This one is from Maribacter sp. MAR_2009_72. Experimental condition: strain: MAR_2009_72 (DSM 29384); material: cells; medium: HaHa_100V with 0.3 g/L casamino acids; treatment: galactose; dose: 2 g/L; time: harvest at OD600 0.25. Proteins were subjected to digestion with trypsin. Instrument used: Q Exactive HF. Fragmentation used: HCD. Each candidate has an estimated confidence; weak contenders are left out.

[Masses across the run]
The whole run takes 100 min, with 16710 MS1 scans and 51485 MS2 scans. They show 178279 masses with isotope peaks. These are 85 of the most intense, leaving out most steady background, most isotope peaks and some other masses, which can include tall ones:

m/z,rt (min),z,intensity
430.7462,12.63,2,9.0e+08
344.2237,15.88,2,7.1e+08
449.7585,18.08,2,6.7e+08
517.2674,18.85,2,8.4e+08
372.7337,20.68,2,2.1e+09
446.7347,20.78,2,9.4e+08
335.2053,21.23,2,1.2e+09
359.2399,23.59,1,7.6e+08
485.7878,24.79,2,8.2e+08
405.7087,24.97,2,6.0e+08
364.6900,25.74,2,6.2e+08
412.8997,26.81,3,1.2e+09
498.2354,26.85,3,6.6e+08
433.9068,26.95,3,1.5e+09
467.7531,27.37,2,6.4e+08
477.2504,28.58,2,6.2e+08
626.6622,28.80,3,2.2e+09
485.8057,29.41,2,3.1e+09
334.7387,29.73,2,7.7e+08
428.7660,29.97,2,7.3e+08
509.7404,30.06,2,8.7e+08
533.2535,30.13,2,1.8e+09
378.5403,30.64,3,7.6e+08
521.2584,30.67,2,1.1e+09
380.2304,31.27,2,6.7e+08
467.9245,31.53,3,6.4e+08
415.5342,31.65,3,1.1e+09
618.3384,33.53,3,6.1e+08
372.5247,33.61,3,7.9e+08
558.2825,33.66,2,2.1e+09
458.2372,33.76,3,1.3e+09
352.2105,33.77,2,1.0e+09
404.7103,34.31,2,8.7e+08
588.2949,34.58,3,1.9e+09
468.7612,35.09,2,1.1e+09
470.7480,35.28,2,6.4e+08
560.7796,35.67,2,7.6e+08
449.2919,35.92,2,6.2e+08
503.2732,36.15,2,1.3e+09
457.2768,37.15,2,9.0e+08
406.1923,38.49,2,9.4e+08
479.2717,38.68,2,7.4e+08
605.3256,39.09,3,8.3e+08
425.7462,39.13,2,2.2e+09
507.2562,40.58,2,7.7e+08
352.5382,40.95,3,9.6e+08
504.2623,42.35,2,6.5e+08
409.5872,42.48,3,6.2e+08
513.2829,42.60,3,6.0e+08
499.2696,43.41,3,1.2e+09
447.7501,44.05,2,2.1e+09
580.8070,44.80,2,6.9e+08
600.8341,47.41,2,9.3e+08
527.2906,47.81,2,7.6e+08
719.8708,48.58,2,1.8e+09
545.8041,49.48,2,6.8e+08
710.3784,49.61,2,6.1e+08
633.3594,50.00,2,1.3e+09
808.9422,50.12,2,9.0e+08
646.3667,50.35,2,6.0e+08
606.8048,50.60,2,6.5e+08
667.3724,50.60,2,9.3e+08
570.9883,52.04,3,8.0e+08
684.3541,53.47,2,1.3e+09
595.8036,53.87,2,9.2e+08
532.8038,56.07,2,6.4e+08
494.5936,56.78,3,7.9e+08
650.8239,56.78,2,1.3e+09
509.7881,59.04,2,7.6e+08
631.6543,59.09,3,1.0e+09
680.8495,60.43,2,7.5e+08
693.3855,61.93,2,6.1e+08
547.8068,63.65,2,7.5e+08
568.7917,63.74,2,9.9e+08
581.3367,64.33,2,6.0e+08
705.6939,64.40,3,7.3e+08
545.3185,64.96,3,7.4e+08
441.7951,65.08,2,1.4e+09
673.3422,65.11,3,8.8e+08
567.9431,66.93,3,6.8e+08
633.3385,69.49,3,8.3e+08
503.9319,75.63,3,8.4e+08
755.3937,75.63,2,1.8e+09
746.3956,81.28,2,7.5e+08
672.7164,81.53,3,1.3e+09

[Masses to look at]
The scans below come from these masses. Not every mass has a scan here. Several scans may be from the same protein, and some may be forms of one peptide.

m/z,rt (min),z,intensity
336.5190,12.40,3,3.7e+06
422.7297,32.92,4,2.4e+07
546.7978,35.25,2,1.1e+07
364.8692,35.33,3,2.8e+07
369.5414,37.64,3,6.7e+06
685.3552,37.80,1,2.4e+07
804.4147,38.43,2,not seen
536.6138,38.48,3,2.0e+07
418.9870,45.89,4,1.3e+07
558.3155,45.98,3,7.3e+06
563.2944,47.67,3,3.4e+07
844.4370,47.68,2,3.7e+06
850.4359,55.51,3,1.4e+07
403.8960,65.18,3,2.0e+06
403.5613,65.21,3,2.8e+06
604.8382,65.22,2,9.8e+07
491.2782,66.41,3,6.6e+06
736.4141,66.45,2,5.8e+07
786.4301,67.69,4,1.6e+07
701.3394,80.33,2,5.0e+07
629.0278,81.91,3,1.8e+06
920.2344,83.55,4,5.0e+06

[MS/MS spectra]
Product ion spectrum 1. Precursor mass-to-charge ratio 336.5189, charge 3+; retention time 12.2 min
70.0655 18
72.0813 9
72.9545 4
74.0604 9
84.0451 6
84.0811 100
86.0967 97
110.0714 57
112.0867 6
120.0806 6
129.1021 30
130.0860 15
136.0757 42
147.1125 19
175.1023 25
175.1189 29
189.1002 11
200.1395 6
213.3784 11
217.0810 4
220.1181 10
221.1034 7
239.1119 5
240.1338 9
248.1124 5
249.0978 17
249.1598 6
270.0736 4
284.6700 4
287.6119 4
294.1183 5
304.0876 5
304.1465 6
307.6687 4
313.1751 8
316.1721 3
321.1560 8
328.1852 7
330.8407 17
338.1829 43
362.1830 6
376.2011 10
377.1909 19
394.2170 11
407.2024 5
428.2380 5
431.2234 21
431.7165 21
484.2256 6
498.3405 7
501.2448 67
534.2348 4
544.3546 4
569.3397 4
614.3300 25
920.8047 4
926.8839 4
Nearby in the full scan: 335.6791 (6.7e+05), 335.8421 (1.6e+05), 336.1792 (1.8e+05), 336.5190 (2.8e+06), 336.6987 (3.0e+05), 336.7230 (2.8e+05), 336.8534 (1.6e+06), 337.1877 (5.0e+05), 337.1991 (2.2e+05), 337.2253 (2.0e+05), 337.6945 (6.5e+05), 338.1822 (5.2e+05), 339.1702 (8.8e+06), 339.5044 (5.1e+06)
Identified fragments: 175.1189 y1 | 338.1829 y2 | 501.2448 y3 | 614.3300 y4 | 307.6687 y4^2 | 376.2011 y5^2 | 394.2170 b3 | 321.1560 y2-NH3 | 431.7165 y6-NH3^2 | 240.1338 b2-NH3 | 120.0806 b2-H2O^2 | 377.1909 b3-NH3 | 189.1002 b3-NH3^2 | 330.8407 p-NH3^3 | 84.0451 immonium Q-NH3 | 84.0811 immonium K-NH3 | 86.0967 immonium L/I | 110.0714 immonium H | 112.0867 immonium R-NH3 | 136.0757 immonium Y
Potential peptides: {"KQHLYYR": 0.99}

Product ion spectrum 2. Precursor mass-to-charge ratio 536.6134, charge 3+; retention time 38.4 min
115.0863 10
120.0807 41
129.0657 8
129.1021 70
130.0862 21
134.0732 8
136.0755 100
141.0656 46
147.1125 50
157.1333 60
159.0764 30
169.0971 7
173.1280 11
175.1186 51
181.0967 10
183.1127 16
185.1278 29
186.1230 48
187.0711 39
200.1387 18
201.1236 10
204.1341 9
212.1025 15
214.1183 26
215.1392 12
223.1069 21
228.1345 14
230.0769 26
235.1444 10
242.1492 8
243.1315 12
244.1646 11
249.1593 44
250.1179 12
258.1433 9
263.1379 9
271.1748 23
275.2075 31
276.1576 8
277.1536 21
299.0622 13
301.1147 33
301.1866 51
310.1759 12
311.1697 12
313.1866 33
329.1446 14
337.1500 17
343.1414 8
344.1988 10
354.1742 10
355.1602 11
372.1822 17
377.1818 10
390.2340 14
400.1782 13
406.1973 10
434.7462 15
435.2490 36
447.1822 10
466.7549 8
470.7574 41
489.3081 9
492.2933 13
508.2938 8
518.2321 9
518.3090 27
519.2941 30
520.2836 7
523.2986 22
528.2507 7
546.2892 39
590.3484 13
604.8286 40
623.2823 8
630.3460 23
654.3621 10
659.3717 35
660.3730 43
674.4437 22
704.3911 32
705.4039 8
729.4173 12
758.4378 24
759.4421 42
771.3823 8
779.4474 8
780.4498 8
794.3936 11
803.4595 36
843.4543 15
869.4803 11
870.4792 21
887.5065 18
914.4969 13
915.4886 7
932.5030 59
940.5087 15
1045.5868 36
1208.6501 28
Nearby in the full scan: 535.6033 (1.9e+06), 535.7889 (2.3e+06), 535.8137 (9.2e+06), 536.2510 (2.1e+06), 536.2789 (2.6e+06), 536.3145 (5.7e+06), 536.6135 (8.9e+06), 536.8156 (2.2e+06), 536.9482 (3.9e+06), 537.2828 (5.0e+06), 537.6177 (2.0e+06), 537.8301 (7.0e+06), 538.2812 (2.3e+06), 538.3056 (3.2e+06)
Identified fragments: 147.1125 y1 | 275.2075 y2 | 390.2340 y3 | 590.3484 y5 | 704.3911 y6 | 803.4595 y7 | 932.5030 y8 | 466.7549 y8^2 | 1045.5868 y9 | 523.2986 y9^2 | 1208.6501 y10 | 604.8286 y10^2 | 654.3621 y11^2 | 187.0711 b2 | 301.1147 b3 | 400.1782 b4 | 129.1021 y1-H2O | 130.0862 y1-NH3 | 914.4969 y8-H2O | 159.0764 a2 | 329.1446 DNV internal | 377.1818 NVY internal | 406.1973 YLE internal | 136.0755 immonium Y
Potential peptides: {"ADNVYLEVNTVDKK": 0.99}
Looks chimeric with: MPNVSLEPGK, 2+, precursor 536.28. Ions: 204.1341 y2 | 301.1866 y3 | 343.1414 b3 | 630.3460 y6 | 729.4173 y7 | 843.4543 y8 | 940.5087 y9

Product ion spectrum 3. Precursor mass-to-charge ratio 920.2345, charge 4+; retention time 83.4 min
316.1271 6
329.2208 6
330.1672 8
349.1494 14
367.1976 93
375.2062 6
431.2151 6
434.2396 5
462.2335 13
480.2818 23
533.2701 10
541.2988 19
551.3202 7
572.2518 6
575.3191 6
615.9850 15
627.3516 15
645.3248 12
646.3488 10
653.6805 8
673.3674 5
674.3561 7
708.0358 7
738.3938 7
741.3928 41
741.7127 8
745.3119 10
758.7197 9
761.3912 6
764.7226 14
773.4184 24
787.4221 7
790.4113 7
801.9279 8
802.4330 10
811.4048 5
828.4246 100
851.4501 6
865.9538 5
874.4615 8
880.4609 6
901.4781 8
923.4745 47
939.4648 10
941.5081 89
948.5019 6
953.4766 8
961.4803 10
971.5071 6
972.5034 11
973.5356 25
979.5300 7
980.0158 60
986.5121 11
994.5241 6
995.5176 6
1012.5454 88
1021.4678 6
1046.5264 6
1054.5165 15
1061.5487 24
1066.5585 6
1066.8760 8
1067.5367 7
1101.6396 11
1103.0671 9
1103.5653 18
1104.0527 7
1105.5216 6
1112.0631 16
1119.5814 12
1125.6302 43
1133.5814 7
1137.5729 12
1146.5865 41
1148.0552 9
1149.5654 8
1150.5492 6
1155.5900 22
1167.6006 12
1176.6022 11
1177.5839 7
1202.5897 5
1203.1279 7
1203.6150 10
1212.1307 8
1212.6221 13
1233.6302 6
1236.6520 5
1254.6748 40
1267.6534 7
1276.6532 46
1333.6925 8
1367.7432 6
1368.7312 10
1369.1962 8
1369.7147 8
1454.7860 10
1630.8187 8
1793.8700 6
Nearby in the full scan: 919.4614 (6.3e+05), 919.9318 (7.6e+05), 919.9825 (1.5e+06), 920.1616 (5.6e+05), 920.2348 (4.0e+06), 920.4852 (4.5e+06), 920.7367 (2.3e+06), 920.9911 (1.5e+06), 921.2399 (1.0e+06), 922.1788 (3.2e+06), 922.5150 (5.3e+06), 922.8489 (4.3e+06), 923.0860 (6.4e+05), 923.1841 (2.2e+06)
Identified fragments: 367.1976 y3 | 480.2818 y4 | 627.3516 y5 | 741.3928 y6 | 828.4246 y7 | 941.5081 y8 | 1012.5454 y9 | 1125.6302 y10 | 1254.6748 y11 | 1367.7432 y12 | 1454.7860 y13 | 329.2208 b3 | 541.2988 b5 | 761.3912 b7 | 874.4615 b8 | 973.5356 b9 | 1101.6396 b10 | 551.3202 b10^2 | 801.9279 b14^2 | 865.9538 b15^2 | 923.4745 b16^2 | 615.9850 b16^3 | 980.0158 b17^2 | 653.6805 b17^3 | 1061.5487 b18^2 | 708.0358 b18^3 | 1112.0631 b19^2 | 741.7127 b19^3 | 1155.5900 b20^2 | 1212.1307 b21^2 | 1276.6532 b22^2 | 1066.5585 b28^3 | 811.4048 y7-NH3 | 994.5241 y9-H2O | 995.5176 y9-NH3 | 1236.6520 y11-H2O | 971.5071 b17-NH3^2 | 1103.0671 b19-H2O^2 | 1103.5653 b19-NH3^2 | 1146.5865 b20-H2O^2 | 1203.1279 b21-H2O^2 | 1203.6150 b21-NH3^2 | 1267.6534 b22-H2O^2 | 330.1672 SIE internal | 349.1494 SNF internal | 375.2062 NFI internal | 431.2151 TSIE internal | 462.2335 LSNF internal | 645.3248 PN[Deamidated]GYLV internal | 745.3119 PFEQQD internal | 802.4330 b14^2 iso1 | 1212.6221 b21^2 iso1
Potential peptides: {"TVKPN[Deamidated]GYLVKPFEQQDLYTSIEIALSNFIYGK isolated at M+1": 0.90}

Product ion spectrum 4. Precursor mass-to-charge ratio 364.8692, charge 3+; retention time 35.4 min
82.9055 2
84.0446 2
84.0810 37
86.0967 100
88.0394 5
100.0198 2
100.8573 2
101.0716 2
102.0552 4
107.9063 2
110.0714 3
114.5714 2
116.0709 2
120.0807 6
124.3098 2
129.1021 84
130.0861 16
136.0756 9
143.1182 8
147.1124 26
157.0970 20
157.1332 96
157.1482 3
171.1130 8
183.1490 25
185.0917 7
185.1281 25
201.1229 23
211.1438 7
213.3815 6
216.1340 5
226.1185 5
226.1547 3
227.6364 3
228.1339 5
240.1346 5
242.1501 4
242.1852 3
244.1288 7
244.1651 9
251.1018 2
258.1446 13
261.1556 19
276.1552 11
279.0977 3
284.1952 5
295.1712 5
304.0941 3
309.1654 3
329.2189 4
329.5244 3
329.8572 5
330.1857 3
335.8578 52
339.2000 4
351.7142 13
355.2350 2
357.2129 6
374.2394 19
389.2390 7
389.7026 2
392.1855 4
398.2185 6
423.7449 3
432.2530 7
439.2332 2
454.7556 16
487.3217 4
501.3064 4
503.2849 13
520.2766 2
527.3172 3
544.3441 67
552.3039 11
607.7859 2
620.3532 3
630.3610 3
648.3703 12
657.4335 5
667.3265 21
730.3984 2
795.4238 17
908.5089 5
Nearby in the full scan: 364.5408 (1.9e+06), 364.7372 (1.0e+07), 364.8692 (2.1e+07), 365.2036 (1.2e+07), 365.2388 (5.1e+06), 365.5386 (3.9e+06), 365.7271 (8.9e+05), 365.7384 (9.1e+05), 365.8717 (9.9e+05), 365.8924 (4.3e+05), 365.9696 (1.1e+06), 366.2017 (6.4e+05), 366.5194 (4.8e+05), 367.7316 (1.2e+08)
Identified fragments: 147.1124 y1 | 276.1552 y2 | 389.2390 y3 | 552.3039 y4 | 667.3265 y5 | 795.4238 y6 | 398.2185 y6^2 | 908.5089 y7 | 454.7556 y7^2 | 503.2849 y8^2 | 335.8578 y8^3 | 185.0917 b2 | 129.1021 y1-H2O | 130.0861 y1-NH3 | 258.1446 y2-H2O | 389.7026 y6-NH3^2 | 157.0970 a2 | 357.2129 LKD internal | 520.2766 LKDY internal | 84.0446 immonium E-H2O | 84.0810 immonium K-NH3 | 86.0967 immonium L/I | 88.0394 immonium D | 102.0552 immonium E | 136.0756 immonium Y
Potential peptides: {"SPLKDYLEK": 0.99}

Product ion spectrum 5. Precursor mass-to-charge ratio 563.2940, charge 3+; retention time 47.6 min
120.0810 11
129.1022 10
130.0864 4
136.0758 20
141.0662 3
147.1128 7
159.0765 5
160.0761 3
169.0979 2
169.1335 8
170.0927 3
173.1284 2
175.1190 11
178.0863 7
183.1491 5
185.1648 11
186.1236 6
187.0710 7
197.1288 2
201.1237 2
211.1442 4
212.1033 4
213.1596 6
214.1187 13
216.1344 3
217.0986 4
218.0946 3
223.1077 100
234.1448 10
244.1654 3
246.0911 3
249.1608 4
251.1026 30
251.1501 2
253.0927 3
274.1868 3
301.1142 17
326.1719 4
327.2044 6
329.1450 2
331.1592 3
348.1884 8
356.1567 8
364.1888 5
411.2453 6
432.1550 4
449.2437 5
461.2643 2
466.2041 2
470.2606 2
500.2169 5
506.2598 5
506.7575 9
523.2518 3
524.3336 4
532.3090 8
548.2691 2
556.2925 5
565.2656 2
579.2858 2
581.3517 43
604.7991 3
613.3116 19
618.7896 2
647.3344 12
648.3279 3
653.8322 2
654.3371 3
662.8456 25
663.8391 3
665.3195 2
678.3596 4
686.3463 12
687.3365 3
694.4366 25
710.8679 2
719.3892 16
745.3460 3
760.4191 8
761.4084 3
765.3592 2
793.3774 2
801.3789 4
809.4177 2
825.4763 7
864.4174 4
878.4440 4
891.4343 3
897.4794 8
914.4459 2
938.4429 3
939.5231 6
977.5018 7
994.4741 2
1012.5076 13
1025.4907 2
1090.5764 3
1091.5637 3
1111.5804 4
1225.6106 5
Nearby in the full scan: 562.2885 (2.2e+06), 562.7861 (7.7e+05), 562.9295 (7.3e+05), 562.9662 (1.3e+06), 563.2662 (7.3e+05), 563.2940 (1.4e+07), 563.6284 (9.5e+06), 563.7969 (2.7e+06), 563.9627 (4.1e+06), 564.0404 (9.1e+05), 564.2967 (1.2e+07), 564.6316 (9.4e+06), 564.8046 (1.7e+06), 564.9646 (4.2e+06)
Identified fragments: 147.1128 y1 | 234.1448 y2 | 348.1884 y3 | 532.3090 y5 | 647.3344 y6 | 760.4191 y7 | 897.4794 y8 | 449.2437 y8^2 | 1012.5076 y9 | 506.7575 y9^2 | 1111.5804 y10 | 556.2925 y10^2 | 1225.6106 y11 | 613.3116 y11^2 | 662.8456 y12^2 | 719.3892 y13^2 | 251.1026 b2 | 364.1888 b3 | 129.1022 y1-H2O | 130.0864 y1-NH3 | 216.1344 y2-H2O | 331.1592 y3-NH3 | 604.7991 y11-NH3^2 | 654.3371 y12-NH3^2 | 710.8679 y13-NH3^2 | 223.1077 a2 | 159.0765 DA-CO internal | 185.1648 IV-CO internal | 186.1236 VN-CO internal | 187.0710 DA internal | 213.1596 IV internal | 214.1187 VN internal | 251.1501 HI internal | 253.0927 DH internal | 327.2044 IVN internal | 329.1450 NVD internal | 466.2041 NVDH internal | 136.0758 immonium Y
Potential peptides: {"SYIVNVDHIDAINSK": 0.99}

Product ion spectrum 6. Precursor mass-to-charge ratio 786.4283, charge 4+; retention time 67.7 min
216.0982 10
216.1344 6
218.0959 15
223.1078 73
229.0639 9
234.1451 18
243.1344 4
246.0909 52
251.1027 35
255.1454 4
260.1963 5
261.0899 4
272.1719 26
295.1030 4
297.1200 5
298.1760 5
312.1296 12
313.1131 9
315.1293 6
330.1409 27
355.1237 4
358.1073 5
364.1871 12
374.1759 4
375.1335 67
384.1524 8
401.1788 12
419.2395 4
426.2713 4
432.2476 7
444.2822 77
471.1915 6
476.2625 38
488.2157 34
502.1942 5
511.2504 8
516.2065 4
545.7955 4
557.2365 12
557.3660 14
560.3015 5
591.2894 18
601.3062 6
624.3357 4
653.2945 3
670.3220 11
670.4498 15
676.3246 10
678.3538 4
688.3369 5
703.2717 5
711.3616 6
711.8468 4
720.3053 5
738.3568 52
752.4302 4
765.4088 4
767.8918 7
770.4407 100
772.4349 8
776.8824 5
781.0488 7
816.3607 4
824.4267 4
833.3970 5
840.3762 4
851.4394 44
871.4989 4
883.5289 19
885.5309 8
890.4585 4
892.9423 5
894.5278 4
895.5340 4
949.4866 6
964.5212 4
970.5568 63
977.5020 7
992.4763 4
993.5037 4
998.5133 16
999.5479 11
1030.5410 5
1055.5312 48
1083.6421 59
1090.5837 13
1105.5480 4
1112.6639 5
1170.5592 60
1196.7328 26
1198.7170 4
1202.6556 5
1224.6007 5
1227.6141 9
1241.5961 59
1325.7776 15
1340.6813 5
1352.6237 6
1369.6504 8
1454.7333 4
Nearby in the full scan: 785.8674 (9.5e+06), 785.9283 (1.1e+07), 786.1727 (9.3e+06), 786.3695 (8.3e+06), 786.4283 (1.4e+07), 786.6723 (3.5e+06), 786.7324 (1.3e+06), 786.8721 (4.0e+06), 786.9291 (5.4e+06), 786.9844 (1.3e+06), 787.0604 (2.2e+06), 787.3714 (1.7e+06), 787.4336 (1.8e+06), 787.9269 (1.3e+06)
Identified fragments: 234.1451 y2 | 444.2822 y4 | 557.3660 y5 | 670.4498 y6 | 885.5309 y8 | 1112.6639 y10 | 251.1027 b2 | 364.1871 b3 | 1227.6141 b11 | 1340.6813 b12 | 1454.7333 b13 | 892.9423 b16^2 | 949.4866 b17^2 | 216.1344 y2-H2O | 426.2713 y4-H2O | 223.1078 a2
Potential peptides: {"SYIVNVDHIDAINSKDIMINNTLIPISK isolated at M+2": 0.90}

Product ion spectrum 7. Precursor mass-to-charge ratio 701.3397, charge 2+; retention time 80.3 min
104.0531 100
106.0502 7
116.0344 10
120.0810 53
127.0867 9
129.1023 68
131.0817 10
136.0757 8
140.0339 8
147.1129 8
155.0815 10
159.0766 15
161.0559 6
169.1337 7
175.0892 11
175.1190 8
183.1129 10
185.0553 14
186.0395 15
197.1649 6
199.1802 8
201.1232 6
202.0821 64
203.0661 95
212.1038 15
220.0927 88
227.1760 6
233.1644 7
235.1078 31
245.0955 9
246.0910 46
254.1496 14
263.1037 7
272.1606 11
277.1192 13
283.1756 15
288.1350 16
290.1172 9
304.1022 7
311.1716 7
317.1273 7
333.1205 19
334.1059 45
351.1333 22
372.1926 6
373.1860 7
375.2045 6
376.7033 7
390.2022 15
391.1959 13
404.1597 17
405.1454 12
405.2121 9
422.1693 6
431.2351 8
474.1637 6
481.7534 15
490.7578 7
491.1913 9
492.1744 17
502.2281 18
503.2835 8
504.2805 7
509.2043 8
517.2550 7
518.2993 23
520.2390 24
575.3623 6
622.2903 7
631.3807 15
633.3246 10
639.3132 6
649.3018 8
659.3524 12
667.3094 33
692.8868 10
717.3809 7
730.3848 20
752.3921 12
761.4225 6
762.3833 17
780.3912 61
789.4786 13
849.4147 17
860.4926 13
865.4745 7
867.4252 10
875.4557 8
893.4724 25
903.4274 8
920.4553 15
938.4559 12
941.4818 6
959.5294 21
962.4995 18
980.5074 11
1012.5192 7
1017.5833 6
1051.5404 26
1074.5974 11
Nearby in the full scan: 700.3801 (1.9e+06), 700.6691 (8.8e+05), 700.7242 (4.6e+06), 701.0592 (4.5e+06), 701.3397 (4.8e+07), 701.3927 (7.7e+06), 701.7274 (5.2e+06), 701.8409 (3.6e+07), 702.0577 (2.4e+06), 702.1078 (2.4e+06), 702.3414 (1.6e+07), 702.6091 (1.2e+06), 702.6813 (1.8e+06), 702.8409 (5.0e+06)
Identified fragments: 106.0502 y1 | 220.0927 y2 | 351.1333 y3 | 422.1693 y4 | 509.2043 y5 | 622.2903 y6 | 263.1037 b2 | 391.1959 b3 | 520.2390 b4 | 667.3094 b5 | 780.3912 b6 | 893.4724 b7 | 980.5074 b8 | 490.7578 b8^2 | 1051.5404 b9 | 202.0821 y2-H2O | 203.0661 y2-NH3 | 333.1205 y3-H2O | 334.1059 y3-NH3 | 404.1597 y4-H2O | 405.1454 y4-NH3 | 491.1913 y5-H2O | 492.1744 y5-NH3 | 245.0955 b2-H2O | 373.1860 b3-H2O | 502.2281 b4-H2O | 649.3018 b5-H2O | 762.3833 b6-H2O | 875.4557 b7-H2O | 962.4995 b8-H2O | 481.7534 b8-H2O^2 | 235.1078 a2 | 639.3132 a5 | 752.3921 a6 | 131.0817 SA-CO internal | 159.0766 SA internal | 183.1129 IS-H2O internal | 199.1802 II-CO internal | 201.1232 IS internal | 227.1760 II internal | 246.0910 MN internal | 254.1496 ISA-H2O internal | 272.1606 ISA internal | 277.1192 EF internal | 290.1172 SAM internal | 317.1273 AMN internal | 372.1926 EFI-H2O internal | 390.2022 EFI internal | 405.2121 FKE internal | 503.2835 EFII internal | 518.2993 KEFI internal | 104.0531 immonium M | 120.0810 immonium F
Potential peptides: {"DFKEFIISAMNS": 0.99}
Looks chimeric with: KVSFADLVVLAGTAAVENAAR, 3+, precursor 701.39. Ions: 175.1190 y1 | 431.2351 y4 | 730.3848 y7 | 761.4225 b7 | 860.4926 b8

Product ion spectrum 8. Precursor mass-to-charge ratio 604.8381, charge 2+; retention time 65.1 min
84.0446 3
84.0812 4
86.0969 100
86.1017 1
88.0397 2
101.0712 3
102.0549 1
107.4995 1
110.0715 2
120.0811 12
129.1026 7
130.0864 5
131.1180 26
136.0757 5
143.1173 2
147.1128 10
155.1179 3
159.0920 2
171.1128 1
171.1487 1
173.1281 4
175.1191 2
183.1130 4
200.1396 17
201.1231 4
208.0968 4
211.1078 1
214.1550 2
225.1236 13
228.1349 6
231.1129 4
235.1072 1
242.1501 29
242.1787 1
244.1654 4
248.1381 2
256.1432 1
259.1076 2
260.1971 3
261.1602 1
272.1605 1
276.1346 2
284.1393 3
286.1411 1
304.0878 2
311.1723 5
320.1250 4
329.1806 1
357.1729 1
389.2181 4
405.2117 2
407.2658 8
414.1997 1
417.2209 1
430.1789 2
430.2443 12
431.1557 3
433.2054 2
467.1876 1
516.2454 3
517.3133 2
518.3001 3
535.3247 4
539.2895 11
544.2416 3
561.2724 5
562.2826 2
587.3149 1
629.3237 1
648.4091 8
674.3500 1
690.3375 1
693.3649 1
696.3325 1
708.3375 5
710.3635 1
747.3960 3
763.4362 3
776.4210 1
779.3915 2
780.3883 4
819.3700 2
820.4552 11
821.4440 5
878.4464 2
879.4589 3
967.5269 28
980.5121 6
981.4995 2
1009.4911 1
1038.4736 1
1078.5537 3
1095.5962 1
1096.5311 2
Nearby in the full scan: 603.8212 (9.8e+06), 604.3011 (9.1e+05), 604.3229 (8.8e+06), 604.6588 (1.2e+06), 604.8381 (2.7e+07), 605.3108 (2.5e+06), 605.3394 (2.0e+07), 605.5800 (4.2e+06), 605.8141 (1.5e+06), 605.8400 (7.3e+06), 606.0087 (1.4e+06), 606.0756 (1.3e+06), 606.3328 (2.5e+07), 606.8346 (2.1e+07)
Identified fragments: 147.1128 y1 | 260.1971 y2 | 407.2658 y3 | 535.3247 y4 | 648.4091 y5 | 763.4362 y6 | 820.4552 y7 | 967.5269 y8 | 242.1501 b2 | 389.2181 b3 | 561.2724 b5 | 674.3500 b6 | 129.1026 y1-H2O | 130.0864 y1-NH3 | 517.3133 y4-H2O | 518.3001 y4-NH3 | 1078.5537 y9-NH3 | 539.2895 y9-H2O^2 | 225.1236 b2-NH3 | 544.2416 b5-NH3 | 214.1550 a2 | 248.1381 QF-CO internal | 261.1602 FI internal | 276.1346 QF internal | 286.1411 GDI internal | 320.1250 FGD internal | 414.1997 GDIQ internal | 433.2054 FGDI internal | 84.0446 immonium Q-NH3 | 84.0812 immonium K-NH3 | 86.0969 immonium L/I | 88.0397 immonium D | 101.0712 immonium Q | 120.0811 immonium F
Potential peptides: {"IQFGDIQFIK": 0.99}

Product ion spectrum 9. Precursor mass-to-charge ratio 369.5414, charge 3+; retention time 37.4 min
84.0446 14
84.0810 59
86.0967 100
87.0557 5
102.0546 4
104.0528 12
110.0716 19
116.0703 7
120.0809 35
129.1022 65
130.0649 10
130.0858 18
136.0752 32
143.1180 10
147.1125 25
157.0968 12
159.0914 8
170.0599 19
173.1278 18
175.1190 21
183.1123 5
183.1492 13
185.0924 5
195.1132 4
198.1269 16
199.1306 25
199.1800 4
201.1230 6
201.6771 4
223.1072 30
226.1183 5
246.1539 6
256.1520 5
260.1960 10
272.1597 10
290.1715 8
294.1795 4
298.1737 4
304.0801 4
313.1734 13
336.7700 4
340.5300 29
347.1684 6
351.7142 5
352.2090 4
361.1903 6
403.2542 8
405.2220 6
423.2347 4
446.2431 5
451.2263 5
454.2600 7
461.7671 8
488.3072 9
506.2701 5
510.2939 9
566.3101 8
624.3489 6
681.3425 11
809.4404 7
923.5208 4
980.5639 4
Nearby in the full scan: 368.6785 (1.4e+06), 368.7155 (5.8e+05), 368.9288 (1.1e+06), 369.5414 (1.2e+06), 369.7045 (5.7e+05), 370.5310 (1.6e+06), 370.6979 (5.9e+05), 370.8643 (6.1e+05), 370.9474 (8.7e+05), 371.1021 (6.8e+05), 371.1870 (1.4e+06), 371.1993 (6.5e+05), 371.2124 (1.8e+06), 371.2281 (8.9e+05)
Against scan 4, the neutral mass is about 14.02 Da heavier. Shared peaks include that scan's b2 and y1. Moved by the same mass: that scan's y2 to 290.1715, y3 to 403.2542, y4 to 566.3101, y5 to 681.3425, y6 to 809.4404.
Identified fragments: 147.1125 y1 | 290.1715 y2 | 403.2542 y3 | 566.3101 y4 | 681.3425 y5 | 809.4404 y6 | 405.2220 y6^2 | 461.7671 y7^2 | 510.2939 y8^2 | 340.5300 y8^3 | 185.0924 b2 | 298.1737 b3 | 129.1022 y1-H2O | 130.0858 y1-NH3 | 272.1597 y2-H2O | 157.0968 a2 | 84.0810 immonium K-NH3 | 86.0967 immonium L/I | 136.0752 immonium Y
Potential peptides: {"SPLKDYLE[Methyl]K": 0.90}

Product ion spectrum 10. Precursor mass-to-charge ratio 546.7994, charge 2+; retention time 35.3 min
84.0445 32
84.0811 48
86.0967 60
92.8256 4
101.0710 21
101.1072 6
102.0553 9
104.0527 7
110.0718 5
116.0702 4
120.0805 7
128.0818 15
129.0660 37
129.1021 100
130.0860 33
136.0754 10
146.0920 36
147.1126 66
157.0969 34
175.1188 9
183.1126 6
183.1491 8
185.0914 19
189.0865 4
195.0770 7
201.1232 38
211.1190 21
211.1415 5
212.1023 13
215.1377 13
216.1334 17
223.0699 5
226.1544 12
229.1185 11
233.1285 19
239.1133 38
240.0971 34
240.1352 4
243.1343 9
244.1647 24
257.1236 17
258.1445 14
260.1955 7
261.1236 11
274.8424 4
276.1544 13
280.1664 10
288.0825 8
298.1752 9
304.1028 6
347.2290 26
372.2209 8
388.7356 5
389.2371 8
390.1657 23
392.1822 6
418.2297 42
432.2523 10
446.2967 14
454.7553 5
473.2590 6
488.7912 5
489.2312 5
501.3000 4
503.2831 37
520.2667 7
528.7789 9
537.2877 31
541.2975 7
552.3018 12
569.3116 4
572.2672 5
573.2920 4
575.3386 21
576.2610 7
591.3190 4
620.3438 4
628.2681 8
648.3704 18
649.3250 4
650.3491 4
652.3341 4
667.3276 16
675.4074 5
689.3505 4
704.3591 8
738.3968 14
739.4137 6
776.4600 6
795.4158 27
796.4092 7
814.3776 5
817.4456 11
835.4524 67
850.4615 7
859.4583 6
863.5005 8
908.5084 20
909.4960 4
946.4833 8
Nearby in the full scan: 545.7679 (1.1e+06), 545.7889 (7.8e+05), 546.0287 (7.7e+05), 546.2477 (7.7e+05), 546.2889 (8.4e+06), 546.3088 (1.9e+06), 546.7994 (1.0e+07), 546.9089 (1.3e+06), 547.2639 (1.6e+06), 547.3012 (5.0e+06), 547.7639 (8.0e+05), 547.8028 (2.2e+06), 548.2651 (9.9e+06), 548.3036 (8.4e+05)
Same neutral mass as scan 4, in a different charge state and at about the same time. Shared peaks include scan 4's y2, y3, y4, y5, y6, y7, y7^2 and y8^2.
Identified fragments: 147.1126 y1 | 276.1544 y2 | 389.2371 y3 | 552.3018 y4 | 667.3276 y5 | 795.4158 y6 | 908.5084 y7 | 454.7553 y7^2 | 503.2831 y8^2 | 185.0914 b2 | 298.1752 b3 | 541.2975 b5 | 704.3591 b6 | 817.4456 b7 | 946.4833 b8 | 129.1021 y1-H2O | 130.0860 y1-NH3 | 258.1445 y2-H2O | 649.3250 y5-H2O | 280.1664 b3-H2O | 157.0969 a2 | 392.1822 DYL internal | 84.0445 immonium E-H2O | 84.0811 immonium K-NH3 | 86.0967 immonium L/I | 101.1072 immonium K | 102.0553 immonium E | 136.0754 immonium Y
Potential peptides: {"SPLKDYLEK": 0.99}

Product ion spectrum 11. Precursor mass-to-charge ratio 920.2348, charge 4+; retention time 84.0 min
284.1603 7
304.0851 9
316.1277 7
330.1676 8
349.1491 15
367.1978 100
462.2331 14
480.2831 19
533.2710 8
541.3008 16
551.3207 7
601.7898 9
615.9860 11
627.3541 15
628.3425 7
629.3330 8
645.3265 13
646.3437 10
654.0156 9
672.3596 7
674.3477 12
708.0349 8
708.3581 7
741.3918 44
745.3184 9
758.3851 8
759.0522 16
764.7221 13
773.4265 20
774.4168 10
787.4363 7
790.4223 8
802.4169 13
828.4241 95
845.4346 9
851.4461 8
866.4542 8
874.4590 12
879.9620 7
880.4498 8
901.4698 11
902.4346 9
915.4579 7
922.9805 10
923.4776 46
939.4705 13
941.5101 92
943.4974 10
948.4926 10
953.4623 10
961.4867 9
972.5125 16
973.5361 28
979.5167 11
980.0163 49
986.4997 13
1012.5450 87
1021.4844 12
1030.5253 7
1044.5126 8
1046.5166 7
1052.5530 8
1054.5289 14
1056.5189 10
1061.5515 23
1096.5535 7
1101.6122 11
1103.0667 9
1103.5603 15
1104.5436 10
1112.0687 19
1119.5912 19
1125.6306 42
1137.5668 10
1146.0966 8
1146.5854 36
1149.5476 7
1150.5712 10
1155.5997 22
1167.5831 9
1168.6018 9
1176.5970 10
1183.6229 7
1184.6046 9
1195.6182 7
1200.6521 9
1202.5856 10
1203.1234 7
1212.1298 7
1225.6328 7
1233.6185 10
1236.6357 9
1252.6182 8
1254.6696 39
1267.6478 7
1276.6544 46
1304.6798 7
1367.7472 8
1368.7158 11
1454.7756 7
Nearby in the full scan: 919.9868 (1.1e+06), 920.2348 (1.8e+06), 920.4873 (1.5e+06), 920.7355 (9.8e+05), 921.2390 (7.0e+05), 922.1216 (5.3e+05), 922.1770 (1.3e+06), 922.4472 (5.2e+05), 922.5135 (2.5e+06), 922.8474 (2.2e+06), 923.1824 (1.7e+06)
Identified fragments: 367.1978 y3 | 480.2831 y4 | 627.3541 y5 | 741.3918 y6 | 828.4241 y7 | 941.5101 y8 | 1012.5450 y9 | 1125.6306 y10 | 1254.6696 y11 | 1367.7472 y12 | 1454.7756 y13 | 541.3008 b5 | 874.4590 b8 | 973.5361 b9 | 551.3207 b10^2 | 923.4776 b16^2 | 615.9860 b16^3 | 980.0163 b17^2 | 1061.5515 b18^2 | 708.0349 b18^3 | 1112.0687 b19^2 | 1155.5997 b20^2 | 1212.1298 b21^2 | 1276.6544 b22^2 | 851.4461 b22^3 | 1368.7158 b24^2 | 979.5167 b26^3 | 1052.5530 b18-H2O^2 | 1103.0667 b19-H2O^2 | 1103.5603 b19-NH3^2 | 1146.5854 b20-H2O^2 | 1203.1234 b21-H2O^2 | 1267.6478 b22-H2O^2 | 330.1676 SIE internal | 349.1491 SNF internal | 462.2331 LSNF internal | 645.3265 PN[Deamidated]GYLV internal | 745.3184 PFEQQD internal
Potential peptides: {"TVKPN[Deamidated]GYLVKPFEQQDLYTSIEIALSNFIYGK isolated at M+1": 0.90}

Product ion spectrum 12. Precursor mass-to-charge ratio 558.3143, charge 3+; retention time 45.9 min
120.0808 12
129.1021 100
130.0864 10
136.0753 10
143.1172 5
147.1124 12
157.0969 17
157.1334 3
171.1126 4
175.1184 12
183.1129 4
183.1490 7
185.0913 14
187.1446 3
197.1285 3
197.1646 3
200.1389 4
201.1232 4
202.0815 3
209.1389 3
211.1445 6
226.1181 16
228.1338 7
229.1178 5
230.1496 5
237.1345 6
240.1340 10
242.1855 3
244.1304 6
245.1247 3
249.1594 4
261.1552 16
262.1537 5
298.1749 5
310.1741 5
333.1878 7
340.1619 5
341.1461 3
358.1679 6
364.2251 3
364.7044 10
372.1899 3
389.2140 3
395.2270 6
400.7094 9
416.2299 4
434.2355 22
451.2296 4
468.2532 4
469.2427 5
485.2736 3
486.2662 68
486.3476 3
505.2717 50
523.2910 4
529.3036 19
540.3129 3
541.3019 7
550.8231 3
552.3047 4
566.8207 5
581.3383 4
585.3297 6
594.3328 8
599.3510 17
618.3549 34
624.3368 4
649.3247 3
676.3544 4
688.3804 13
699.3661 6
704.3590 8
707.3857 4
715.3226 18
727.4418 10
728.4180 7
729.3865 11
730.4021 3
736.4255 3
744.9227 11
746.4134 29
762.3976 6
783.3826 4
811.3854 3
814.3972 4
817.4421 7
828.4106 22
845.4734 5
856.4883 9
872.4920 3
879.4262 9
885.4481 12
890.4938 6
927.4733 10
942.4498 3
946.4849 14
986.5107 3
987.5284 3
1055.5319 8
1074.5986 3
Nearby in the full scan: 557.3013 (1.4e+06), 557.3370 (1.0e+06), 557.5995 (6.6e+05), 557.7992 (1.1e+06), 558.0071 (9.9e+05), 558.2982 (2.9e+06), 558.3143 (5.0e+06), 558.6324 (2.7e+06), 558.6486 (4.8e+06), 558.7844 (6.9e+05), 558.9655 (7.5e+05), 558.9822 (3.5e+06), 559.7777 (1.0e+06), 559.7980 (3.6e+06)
Compared with scan 4, this peptide measures about 580.34 Da heavier. Recurring here: that scan's b2 and y1. Shifted by that mass, divided by the ion's charge: scan 4's y2 to 856.4883 (y7 here), y6^2 to 688.3804 (y11^2 here), y7^2 to 744.9227 (y12^2 here), y8^3 to 529.3036 (y13^3 here).
Identified fragments: 147.1124 y1 | 261.1552 y2 | 389.2140 y3 | 486.2662 y4 | 599.3510 y5 | 727.4418 y6 | 364.2251 y6^2 | 856.4883 y7 | 566.8207 y9^2 | 624.3368 y10^2 | 688.3804 y11^2 | 744.9227 y12^2 | 529.3036 y13^3 | 185.0913 b2 | 298.1749 b3 | 541.3019 b5 | 704.3590 b6 | 817.4421 b7 | 946.4849 b8 | 594.3328 b10^2 | 129.1021 y1-H2O | 130.0864 y1-NH3 | 244.1304 y2-NH3 | 372.1899 y3-NH3 | 468.2532 y4-H2O | 469.2427 y4-NH3 | 523.2910 b5-H2O | 400.7094 b7-NH3^2 | 585.3297 b10-H2O^2 | 157.0969 a2 | 552.3047 p-H2O^3 | 340.1619 PQN internal | 136.0753 immonium Y
Potential peptides: {"SPLKDYLEKLPQNK": 0.99}
Looks chimeric with: IDDKQDIVQIATASR, 3+, precursor 558.30. Ions: 175.1184 y1 | 229.1178 b2 | 333.1878 y3 | 434.2355 y4 | 505.2717 y5 | 618.3549 y6 | 715.3226 b6 | 746.4134 y7 | 828.4106 b7 | 927.4733 b8 | 1055.5319 b9

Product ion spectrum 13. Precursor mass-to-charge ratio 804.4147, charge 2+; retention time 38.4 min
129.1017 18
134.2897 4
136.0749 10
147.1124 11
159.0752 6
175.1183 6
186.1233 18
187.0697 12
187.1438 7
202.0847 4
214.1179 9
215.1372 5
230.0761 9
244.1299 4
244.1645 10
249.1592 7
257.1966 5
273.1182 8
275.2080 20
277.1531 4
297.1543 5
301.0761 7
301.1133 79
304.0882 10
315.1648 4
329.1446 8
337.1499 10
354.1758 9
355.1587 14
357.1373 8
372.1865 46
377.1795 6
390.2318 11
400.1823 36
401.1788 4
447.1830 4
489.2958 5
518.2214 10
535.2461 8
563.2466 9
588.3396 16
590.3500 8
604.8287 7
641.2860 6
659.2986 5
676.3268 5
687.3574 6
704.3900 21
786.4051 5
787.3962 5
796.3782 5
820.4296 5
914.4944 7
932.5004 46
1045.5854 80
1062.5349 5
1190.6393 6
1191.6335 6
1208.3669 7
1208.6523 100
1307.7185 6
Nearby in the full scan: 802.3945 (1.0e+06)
The same neutral mass as scan 2, in a different charge state and at about the same time. Shared peaks include scan 2's y2, y3, y5, y6, y8, y9, y10 and y10^2.
Identified fragments: 147.1124 y1 | 275.2080 y2 | 390.2318 y3 | 489.2958 y4 | 590.3500 y5 | 704.3900 y6 | 932.5004 y8 | 1045.5854 y9 | 1208.6523 y10 | 604.8287 y10^2 | 1307.7185 y11 | 187.0697 b2 | 301.1133 b3 | 400.1823 b4 | 563.2466 b5 | 676.3268 b6 | 129.1017 y1-H2O | 257.1966 y2-H2O | 687.3574 y6-NH3 | 914.4944 y8-H2O | 1190.6393 y10-H2O | 1191.6335 y10-NH3 | 659.2986 b6-NH3 | 159.0752 a2 | 273.1182 a3 | 372.1865 a4 | 535.2461 a5 | 186.1233 NV-CO internal | 214.1179 NV internal | 230.0761 DN internal | 244.1299 DK internal | 249.1592 YL-CO internal | 277.1531 YL internal | 297.1543 VNT-H2O internal | 315.1648 VNT internal | 329.1446 DNV internal | 377.1795 NVY internal | 136.0749 immonium Y
Potential peptides: {"ADNVYLEVNTVDKK": 0.99}

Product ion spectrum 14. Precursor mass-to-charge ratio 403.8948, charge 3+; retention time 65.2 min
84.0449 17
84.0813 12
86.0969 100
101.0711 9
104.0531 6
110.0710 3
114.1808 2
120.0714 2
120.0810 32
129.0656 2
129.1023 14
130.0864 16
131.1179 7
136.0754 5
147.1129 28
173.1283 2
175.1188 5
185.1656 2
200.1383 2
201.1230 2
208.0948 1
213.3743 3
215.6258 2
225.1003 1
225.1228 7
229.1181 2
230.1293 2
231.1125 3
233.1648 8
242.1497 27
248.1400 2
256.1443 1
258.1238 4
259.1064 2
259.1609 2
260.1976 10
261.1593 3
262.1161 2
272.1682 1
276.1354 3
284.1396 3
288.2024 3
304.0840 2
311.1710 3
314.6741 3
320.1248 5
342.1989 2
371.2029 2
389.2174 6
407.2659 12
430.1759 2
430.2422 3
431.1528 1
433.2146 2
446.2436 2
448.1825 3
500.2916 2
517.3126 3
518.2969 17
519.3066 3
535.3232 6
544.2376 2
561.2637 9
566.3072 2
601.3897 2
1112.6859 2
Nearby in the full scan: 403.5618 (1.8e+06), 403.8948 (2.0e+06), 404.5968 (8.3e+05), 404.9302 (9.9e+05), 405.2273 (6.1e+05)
Identified fragments: 147.1129 y1 | 260.1976 y2 | 407.2659 y3 | 535.3232 y4 | 242.1497 b2 | 389.2174 b3 | 446.2436 b4 | 561.2637 b5 | 129.1023 y1-H2O | 130.0864 y1-NH3 | 517.3126 y4-H2O | 518.2969 y4-NH3 | 225.1228 b2-NH3 | 371.2029 b3-H2O | 544.2376 b5-NH3 | 201.1230 DI-CO internal | 229.1181 DI internal | 233.1648 FI-CO internal | 248.1400 QF-CO internal | 261.1593 FI internal | 276.1354 QF internal | 320.1248 FGD internal | 448.1825 QFGD internal | 84.0449 immonium Q-NH3 | 84.0813 immonium K-NH3 | 86.0969 immonium L/I | 101.0711 immonium Q | 120.0810 immonium F
Potential peptides: {"IQFGDIQFIK isolated at M+1": 0.99}

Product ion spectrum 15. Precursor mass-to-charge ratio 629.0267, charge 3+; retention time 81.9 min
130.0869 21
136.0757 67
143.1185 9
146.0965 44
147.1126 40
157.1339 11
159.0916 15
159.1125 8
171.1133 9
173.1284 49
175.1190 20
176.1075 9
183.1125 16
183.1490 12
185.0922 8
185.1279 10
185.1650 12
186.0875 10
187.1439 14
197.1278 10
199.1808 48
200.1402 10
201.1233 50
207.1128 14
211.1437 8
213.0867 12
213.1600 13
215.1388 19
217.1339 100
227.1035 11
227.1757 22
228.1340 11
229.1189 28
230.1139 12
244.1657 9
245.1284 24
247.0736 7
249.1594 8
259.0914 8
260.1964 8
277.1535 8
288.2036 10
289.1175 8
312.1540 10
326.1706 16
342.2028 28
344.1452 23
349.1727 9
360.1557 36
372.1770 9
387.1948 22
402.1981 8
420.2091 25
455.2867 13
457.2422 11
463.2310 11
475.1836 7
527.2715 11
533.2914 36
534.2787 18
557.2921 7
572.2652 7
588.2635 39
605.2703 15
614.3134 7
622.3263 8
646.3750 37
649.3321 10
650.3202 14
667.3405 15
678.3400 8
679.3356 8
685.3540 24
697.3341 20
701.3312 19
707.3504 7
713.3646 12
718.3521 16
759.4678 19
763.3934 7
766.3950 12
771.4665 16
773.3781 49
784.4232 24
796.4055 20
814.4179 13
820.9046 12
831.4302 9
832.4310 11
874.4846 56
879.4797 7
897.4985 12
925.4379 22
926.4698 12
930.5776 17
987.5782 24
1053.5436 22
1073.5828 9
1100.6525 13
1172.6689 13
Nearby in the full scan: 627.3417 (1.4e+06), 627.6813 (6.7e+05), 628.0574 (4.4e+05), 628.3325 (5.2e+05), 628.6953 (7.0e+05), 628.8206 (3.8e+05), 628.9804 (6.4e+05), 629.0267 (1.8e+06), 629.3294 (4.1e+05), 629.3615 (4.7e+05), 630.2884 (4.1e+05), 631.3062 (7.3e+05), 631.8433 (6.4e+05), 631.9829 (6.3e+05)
Identified fragments: 147.1126 y1 | 349.1727 y3 | 420.2091 y4 | 533.2914 y5 | 646.3750 y6 | 759.4678 y7 | 874.4846 y8 | 987.5782 y9 | 1100.6525 y10 | 230.1139 b2 | 457.2422 b4 | 572.2652 b5 | 685.3540 b6 | 784.4232 b7 | 897.4985 b8 | 130.0869 y1-NH3 | 402.1981 y4-H2O | 213.0867 b2-NH3 | 667.3405 b6-H2O | 766.3950 b7-H2O | 879.4797 b8-H2O | 342.2028 LID internal | 455.2867 LIDI internal
Potential peptides: {"TQQVDLVLIDIILASDK isolated at M+1": 0.99}

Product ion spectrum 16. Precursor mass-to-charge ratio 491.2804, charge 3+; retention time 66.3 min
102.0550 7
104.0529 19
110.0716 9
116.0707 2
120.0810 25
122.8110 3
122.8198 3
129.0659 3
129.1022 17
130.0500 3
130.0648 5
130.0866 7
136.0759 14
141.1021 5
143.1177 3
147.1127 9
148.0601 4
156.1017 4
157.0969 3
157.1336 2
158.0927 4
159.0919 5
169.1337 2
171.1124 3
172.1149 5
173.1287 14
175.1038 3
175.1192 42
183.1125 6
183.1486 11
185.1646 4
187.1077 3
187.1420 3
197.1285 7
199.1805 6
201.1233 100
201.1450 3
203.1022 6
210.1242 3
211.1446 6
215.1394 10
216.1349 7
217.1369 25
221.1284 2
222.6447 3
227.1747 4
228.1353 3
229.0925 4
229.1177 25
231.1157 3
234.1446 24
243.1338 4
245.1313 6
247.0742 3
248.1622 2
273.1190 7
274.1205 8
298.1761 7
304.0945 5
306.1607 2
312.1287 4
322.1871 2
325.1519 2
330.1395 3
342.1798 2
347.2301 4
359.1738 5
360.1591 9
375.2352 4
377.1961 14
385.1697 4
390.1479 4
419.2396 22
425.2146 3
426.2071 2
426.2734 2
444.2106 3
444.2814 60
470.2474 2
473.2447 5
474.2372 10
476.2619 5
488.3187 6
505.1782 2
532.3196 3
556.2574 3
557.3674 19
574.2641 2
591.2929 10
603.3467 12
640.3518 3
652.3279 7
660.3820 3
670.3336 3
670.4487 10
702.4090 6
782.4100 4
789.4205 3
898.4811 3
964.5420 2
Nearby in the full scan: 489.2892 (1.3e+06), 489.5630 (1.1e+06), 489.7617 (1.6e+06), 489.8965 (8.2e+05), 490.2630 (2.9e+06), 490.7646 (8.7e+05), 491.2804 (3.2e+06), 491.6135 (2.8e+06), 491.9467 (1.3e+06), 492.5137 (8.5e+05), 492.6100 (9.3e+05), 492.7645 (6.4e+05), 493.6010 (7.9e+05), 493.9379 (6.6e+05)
Identified fragments: 147.1127 y1 | 234.1446 y2 | 347.2301 y3 | 444.2814 y4 | 222.6447 y4^2 | 557.3674 y5 | 670.4487 y6 | 229.1177 b2 | 360.1591 b3 | 473.2447 b4 | 129.1022 y1-H2O | 130.0866 y1-NH3 | 216.1349 y2-H2O | 426.2734 y4-H2O | 201.1233 a2 | 298.1761 PIS internal | 312.1287 NNT-H2O internal | 330.1395 NNT internal | 342.1798 INN internal | 359.1738 MIN internal | 104.0529 immonium M
Potential peptides: {"DIMINNTLIPISK": 0.99}

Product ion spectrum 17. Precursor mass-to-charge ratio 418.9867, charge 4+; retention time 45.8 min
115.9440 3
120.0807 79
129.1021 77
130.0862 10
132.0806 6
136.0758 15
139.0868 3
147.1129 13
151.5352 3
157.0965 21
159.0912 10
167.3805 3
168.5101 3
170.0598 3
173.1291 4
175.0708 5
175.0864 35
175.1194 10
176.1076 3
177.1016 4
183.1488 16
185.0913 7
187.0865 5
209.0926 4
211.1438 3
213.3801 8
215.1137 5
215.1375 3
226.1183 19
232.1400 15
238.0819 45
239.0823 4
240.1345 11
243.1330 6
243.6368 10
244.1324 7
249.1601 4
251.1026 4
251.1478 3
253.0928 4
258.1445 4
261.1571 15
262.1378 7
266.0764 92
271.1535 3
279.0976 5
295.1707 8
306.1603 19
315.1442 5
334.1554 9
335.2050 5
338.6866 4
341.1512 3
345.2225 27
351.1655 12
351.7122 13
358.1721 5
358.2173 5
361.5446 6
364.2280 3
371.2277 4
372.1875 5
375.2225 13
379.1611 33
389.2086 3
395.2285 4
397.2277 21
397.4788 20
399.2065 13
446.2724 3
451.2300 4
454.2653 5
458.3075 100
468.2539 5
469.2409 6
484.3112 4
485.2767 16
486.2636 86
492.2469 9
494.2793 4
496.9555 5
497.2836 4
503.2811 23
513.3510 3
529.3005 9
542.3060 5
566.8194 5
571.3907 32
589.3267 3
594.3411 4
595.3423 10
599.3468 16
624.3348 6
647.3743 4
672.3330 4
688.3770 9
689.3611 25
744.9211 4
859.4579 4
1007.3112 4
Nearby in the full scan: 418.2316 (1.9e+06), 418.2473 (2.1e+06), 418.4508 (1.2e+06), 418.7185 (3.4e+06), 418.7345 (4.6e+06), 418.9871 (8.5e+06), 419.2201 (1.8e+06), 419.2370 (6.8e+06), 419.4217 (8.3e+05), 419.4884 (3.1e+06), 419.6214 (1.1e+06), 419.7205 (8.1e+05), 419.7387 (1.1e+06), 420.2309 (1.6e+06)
Same neutral mass as scan 12, in a different charge state and at about the same time. Shared peaks include scan 12's y4, y5, y6^2, y9^2, y10^2, y11^2, y12^2 and y13^3.
Identified fragments: 147.1129 y1 | 261.1571 y2 | 389.2086 y3 | 486.2636 y4 | 243.6368 y4^2 | 599.3468 y5 | 364.2280 y6^2 | 566.8194 y9^2 | 624.3348 y10^2 | 688.3770 y11^2 | 744.9211 y12^2 | 496.9555 y12^3 | 529.3005 y13^3 | 397.2277 y13^4 | 185.0913 b2 | 271.1535 b5^2 | 594.3411 b10^2 | 129.1021 y1-H2O | 130.0862 y1-NH3 | 244.1324 y2-NH3 | 372.1875 y3-NH3 | 468.2539 y4-H2O | 469.2409 y4-NH3 | 157.0965 a2 | 371.2277 LEK internal | 454.2653 PLKD internal | 484.3112 LEKL internal | 136.0758 immonium Y | 397.4788 y13^4 iso1
Potential peptides: {"SPLKDYLEKLPQNK": 0.99}

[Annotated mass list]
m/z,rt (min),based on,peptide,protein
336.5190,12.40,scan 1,KQHLYYR,"Two component transcriptional regulator, LytTR family (A0A1H4QK82)"
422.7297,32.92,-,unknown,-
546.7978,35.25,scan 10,SPLKDYLEK,"Two component transcriptional regulator, LytTR family (A0A1H4QK82)"
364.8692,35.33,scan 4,SPLKDYLEK,"Two component transcriptional regulator, LytTR family (A0A1H4QK82)"
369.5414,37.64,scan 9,SPLKDYLE[Methyl]K,"Two component transcriptional regulator, LytTR family (A0A1H4QK82)"
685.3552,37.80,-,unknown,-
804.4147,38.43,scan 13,ADNVYLEVNTVDKK,"Two component transcriptional regulator, LytTR family (A0A1H4QK82)"
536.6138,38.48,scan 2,ADNVYLEVNTVDKK,"Two component transcriptional regulator, LytTR family (A0A1H4QK82)"
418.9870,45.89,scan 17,SPLKDYLEKLPQNK,"Two component transcriptional regulator, LytTR family (A0A1H4QK82)"
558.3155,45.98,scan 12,SPLKDYLEKLPQNK,"Two component transcriptional regulator, LytTR family (A0A1H4QK82)"
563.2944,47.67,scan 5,SYIVNVDHIDAINSK,"Two component transcriptional regulator, LytTR family (A0A1H4QK82)"
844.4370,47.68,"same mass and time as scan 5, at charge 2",SYIVNVDHIDAINSK,"Two component transcriptional regulator, LytTR family (A0A1H4QK82)"
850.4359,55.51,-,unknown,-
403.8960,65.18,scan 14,IQFGDIQFIK isolated at M+1,"Two component transcriptional regulator, LytTR family (A0A1H4QK82)"
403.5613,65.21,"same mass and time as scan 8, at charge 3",IQFGDIQFIK,"Two component transcriptional regulator, LytTR family (A0A1H4QK82)"
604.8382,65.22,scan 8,IQFGDIQFIK,"Two component transcriptional regulator, LytTR family (A0A1H4QK82)"
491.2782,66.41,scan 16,DIMINNTLIPISK,"Two component transcriptional regulator, LytTR family (A0A1H4QK82)"
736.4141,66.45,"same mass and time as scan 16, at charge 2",DIMINNTLIPISK,"Two component transcriptional regulator, LytTR family (A0A1H4QK82)"
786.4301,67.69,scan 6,SYIVNVDHIDAINSKDIMINNTLIPISK isolated at M+2,"Two component transcriptional regulator, LytTR family (A0A1H4QK82)"
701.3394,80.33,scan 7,DFKEFIISAMNS,"Two component transcriptional regulator, LytTR family (A0A1H4QK82)"
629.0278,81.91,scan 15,TQQVDLVLIDIILASDK isolated at M+1,"Two component transcriptional regulator, LytTR family (A0A1H4QK82)"
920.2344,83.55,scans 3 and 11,TVKPN[Deamidated]GYLVKPFEQQDLYTSIEIALSNFIYGK isolated at M+1,"Two component transcriptional regulator, LytTR family (A0A1H4QK82)"

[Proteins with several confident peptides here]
- Scans 1, 2, 3, 4, 5, 6, 7, 8, 9, 10, 11, 12, 13, 14, 15, 16 and 17: 11 peptides of Two component transcriptional regulator, LytTR family (SAMN05192540_2601, A0A1H4QK82, Maribacter dokdonensis). These scans cover residues 47-63, 97-128, 159-189, 194-207 and 214-253 of its 253 residues.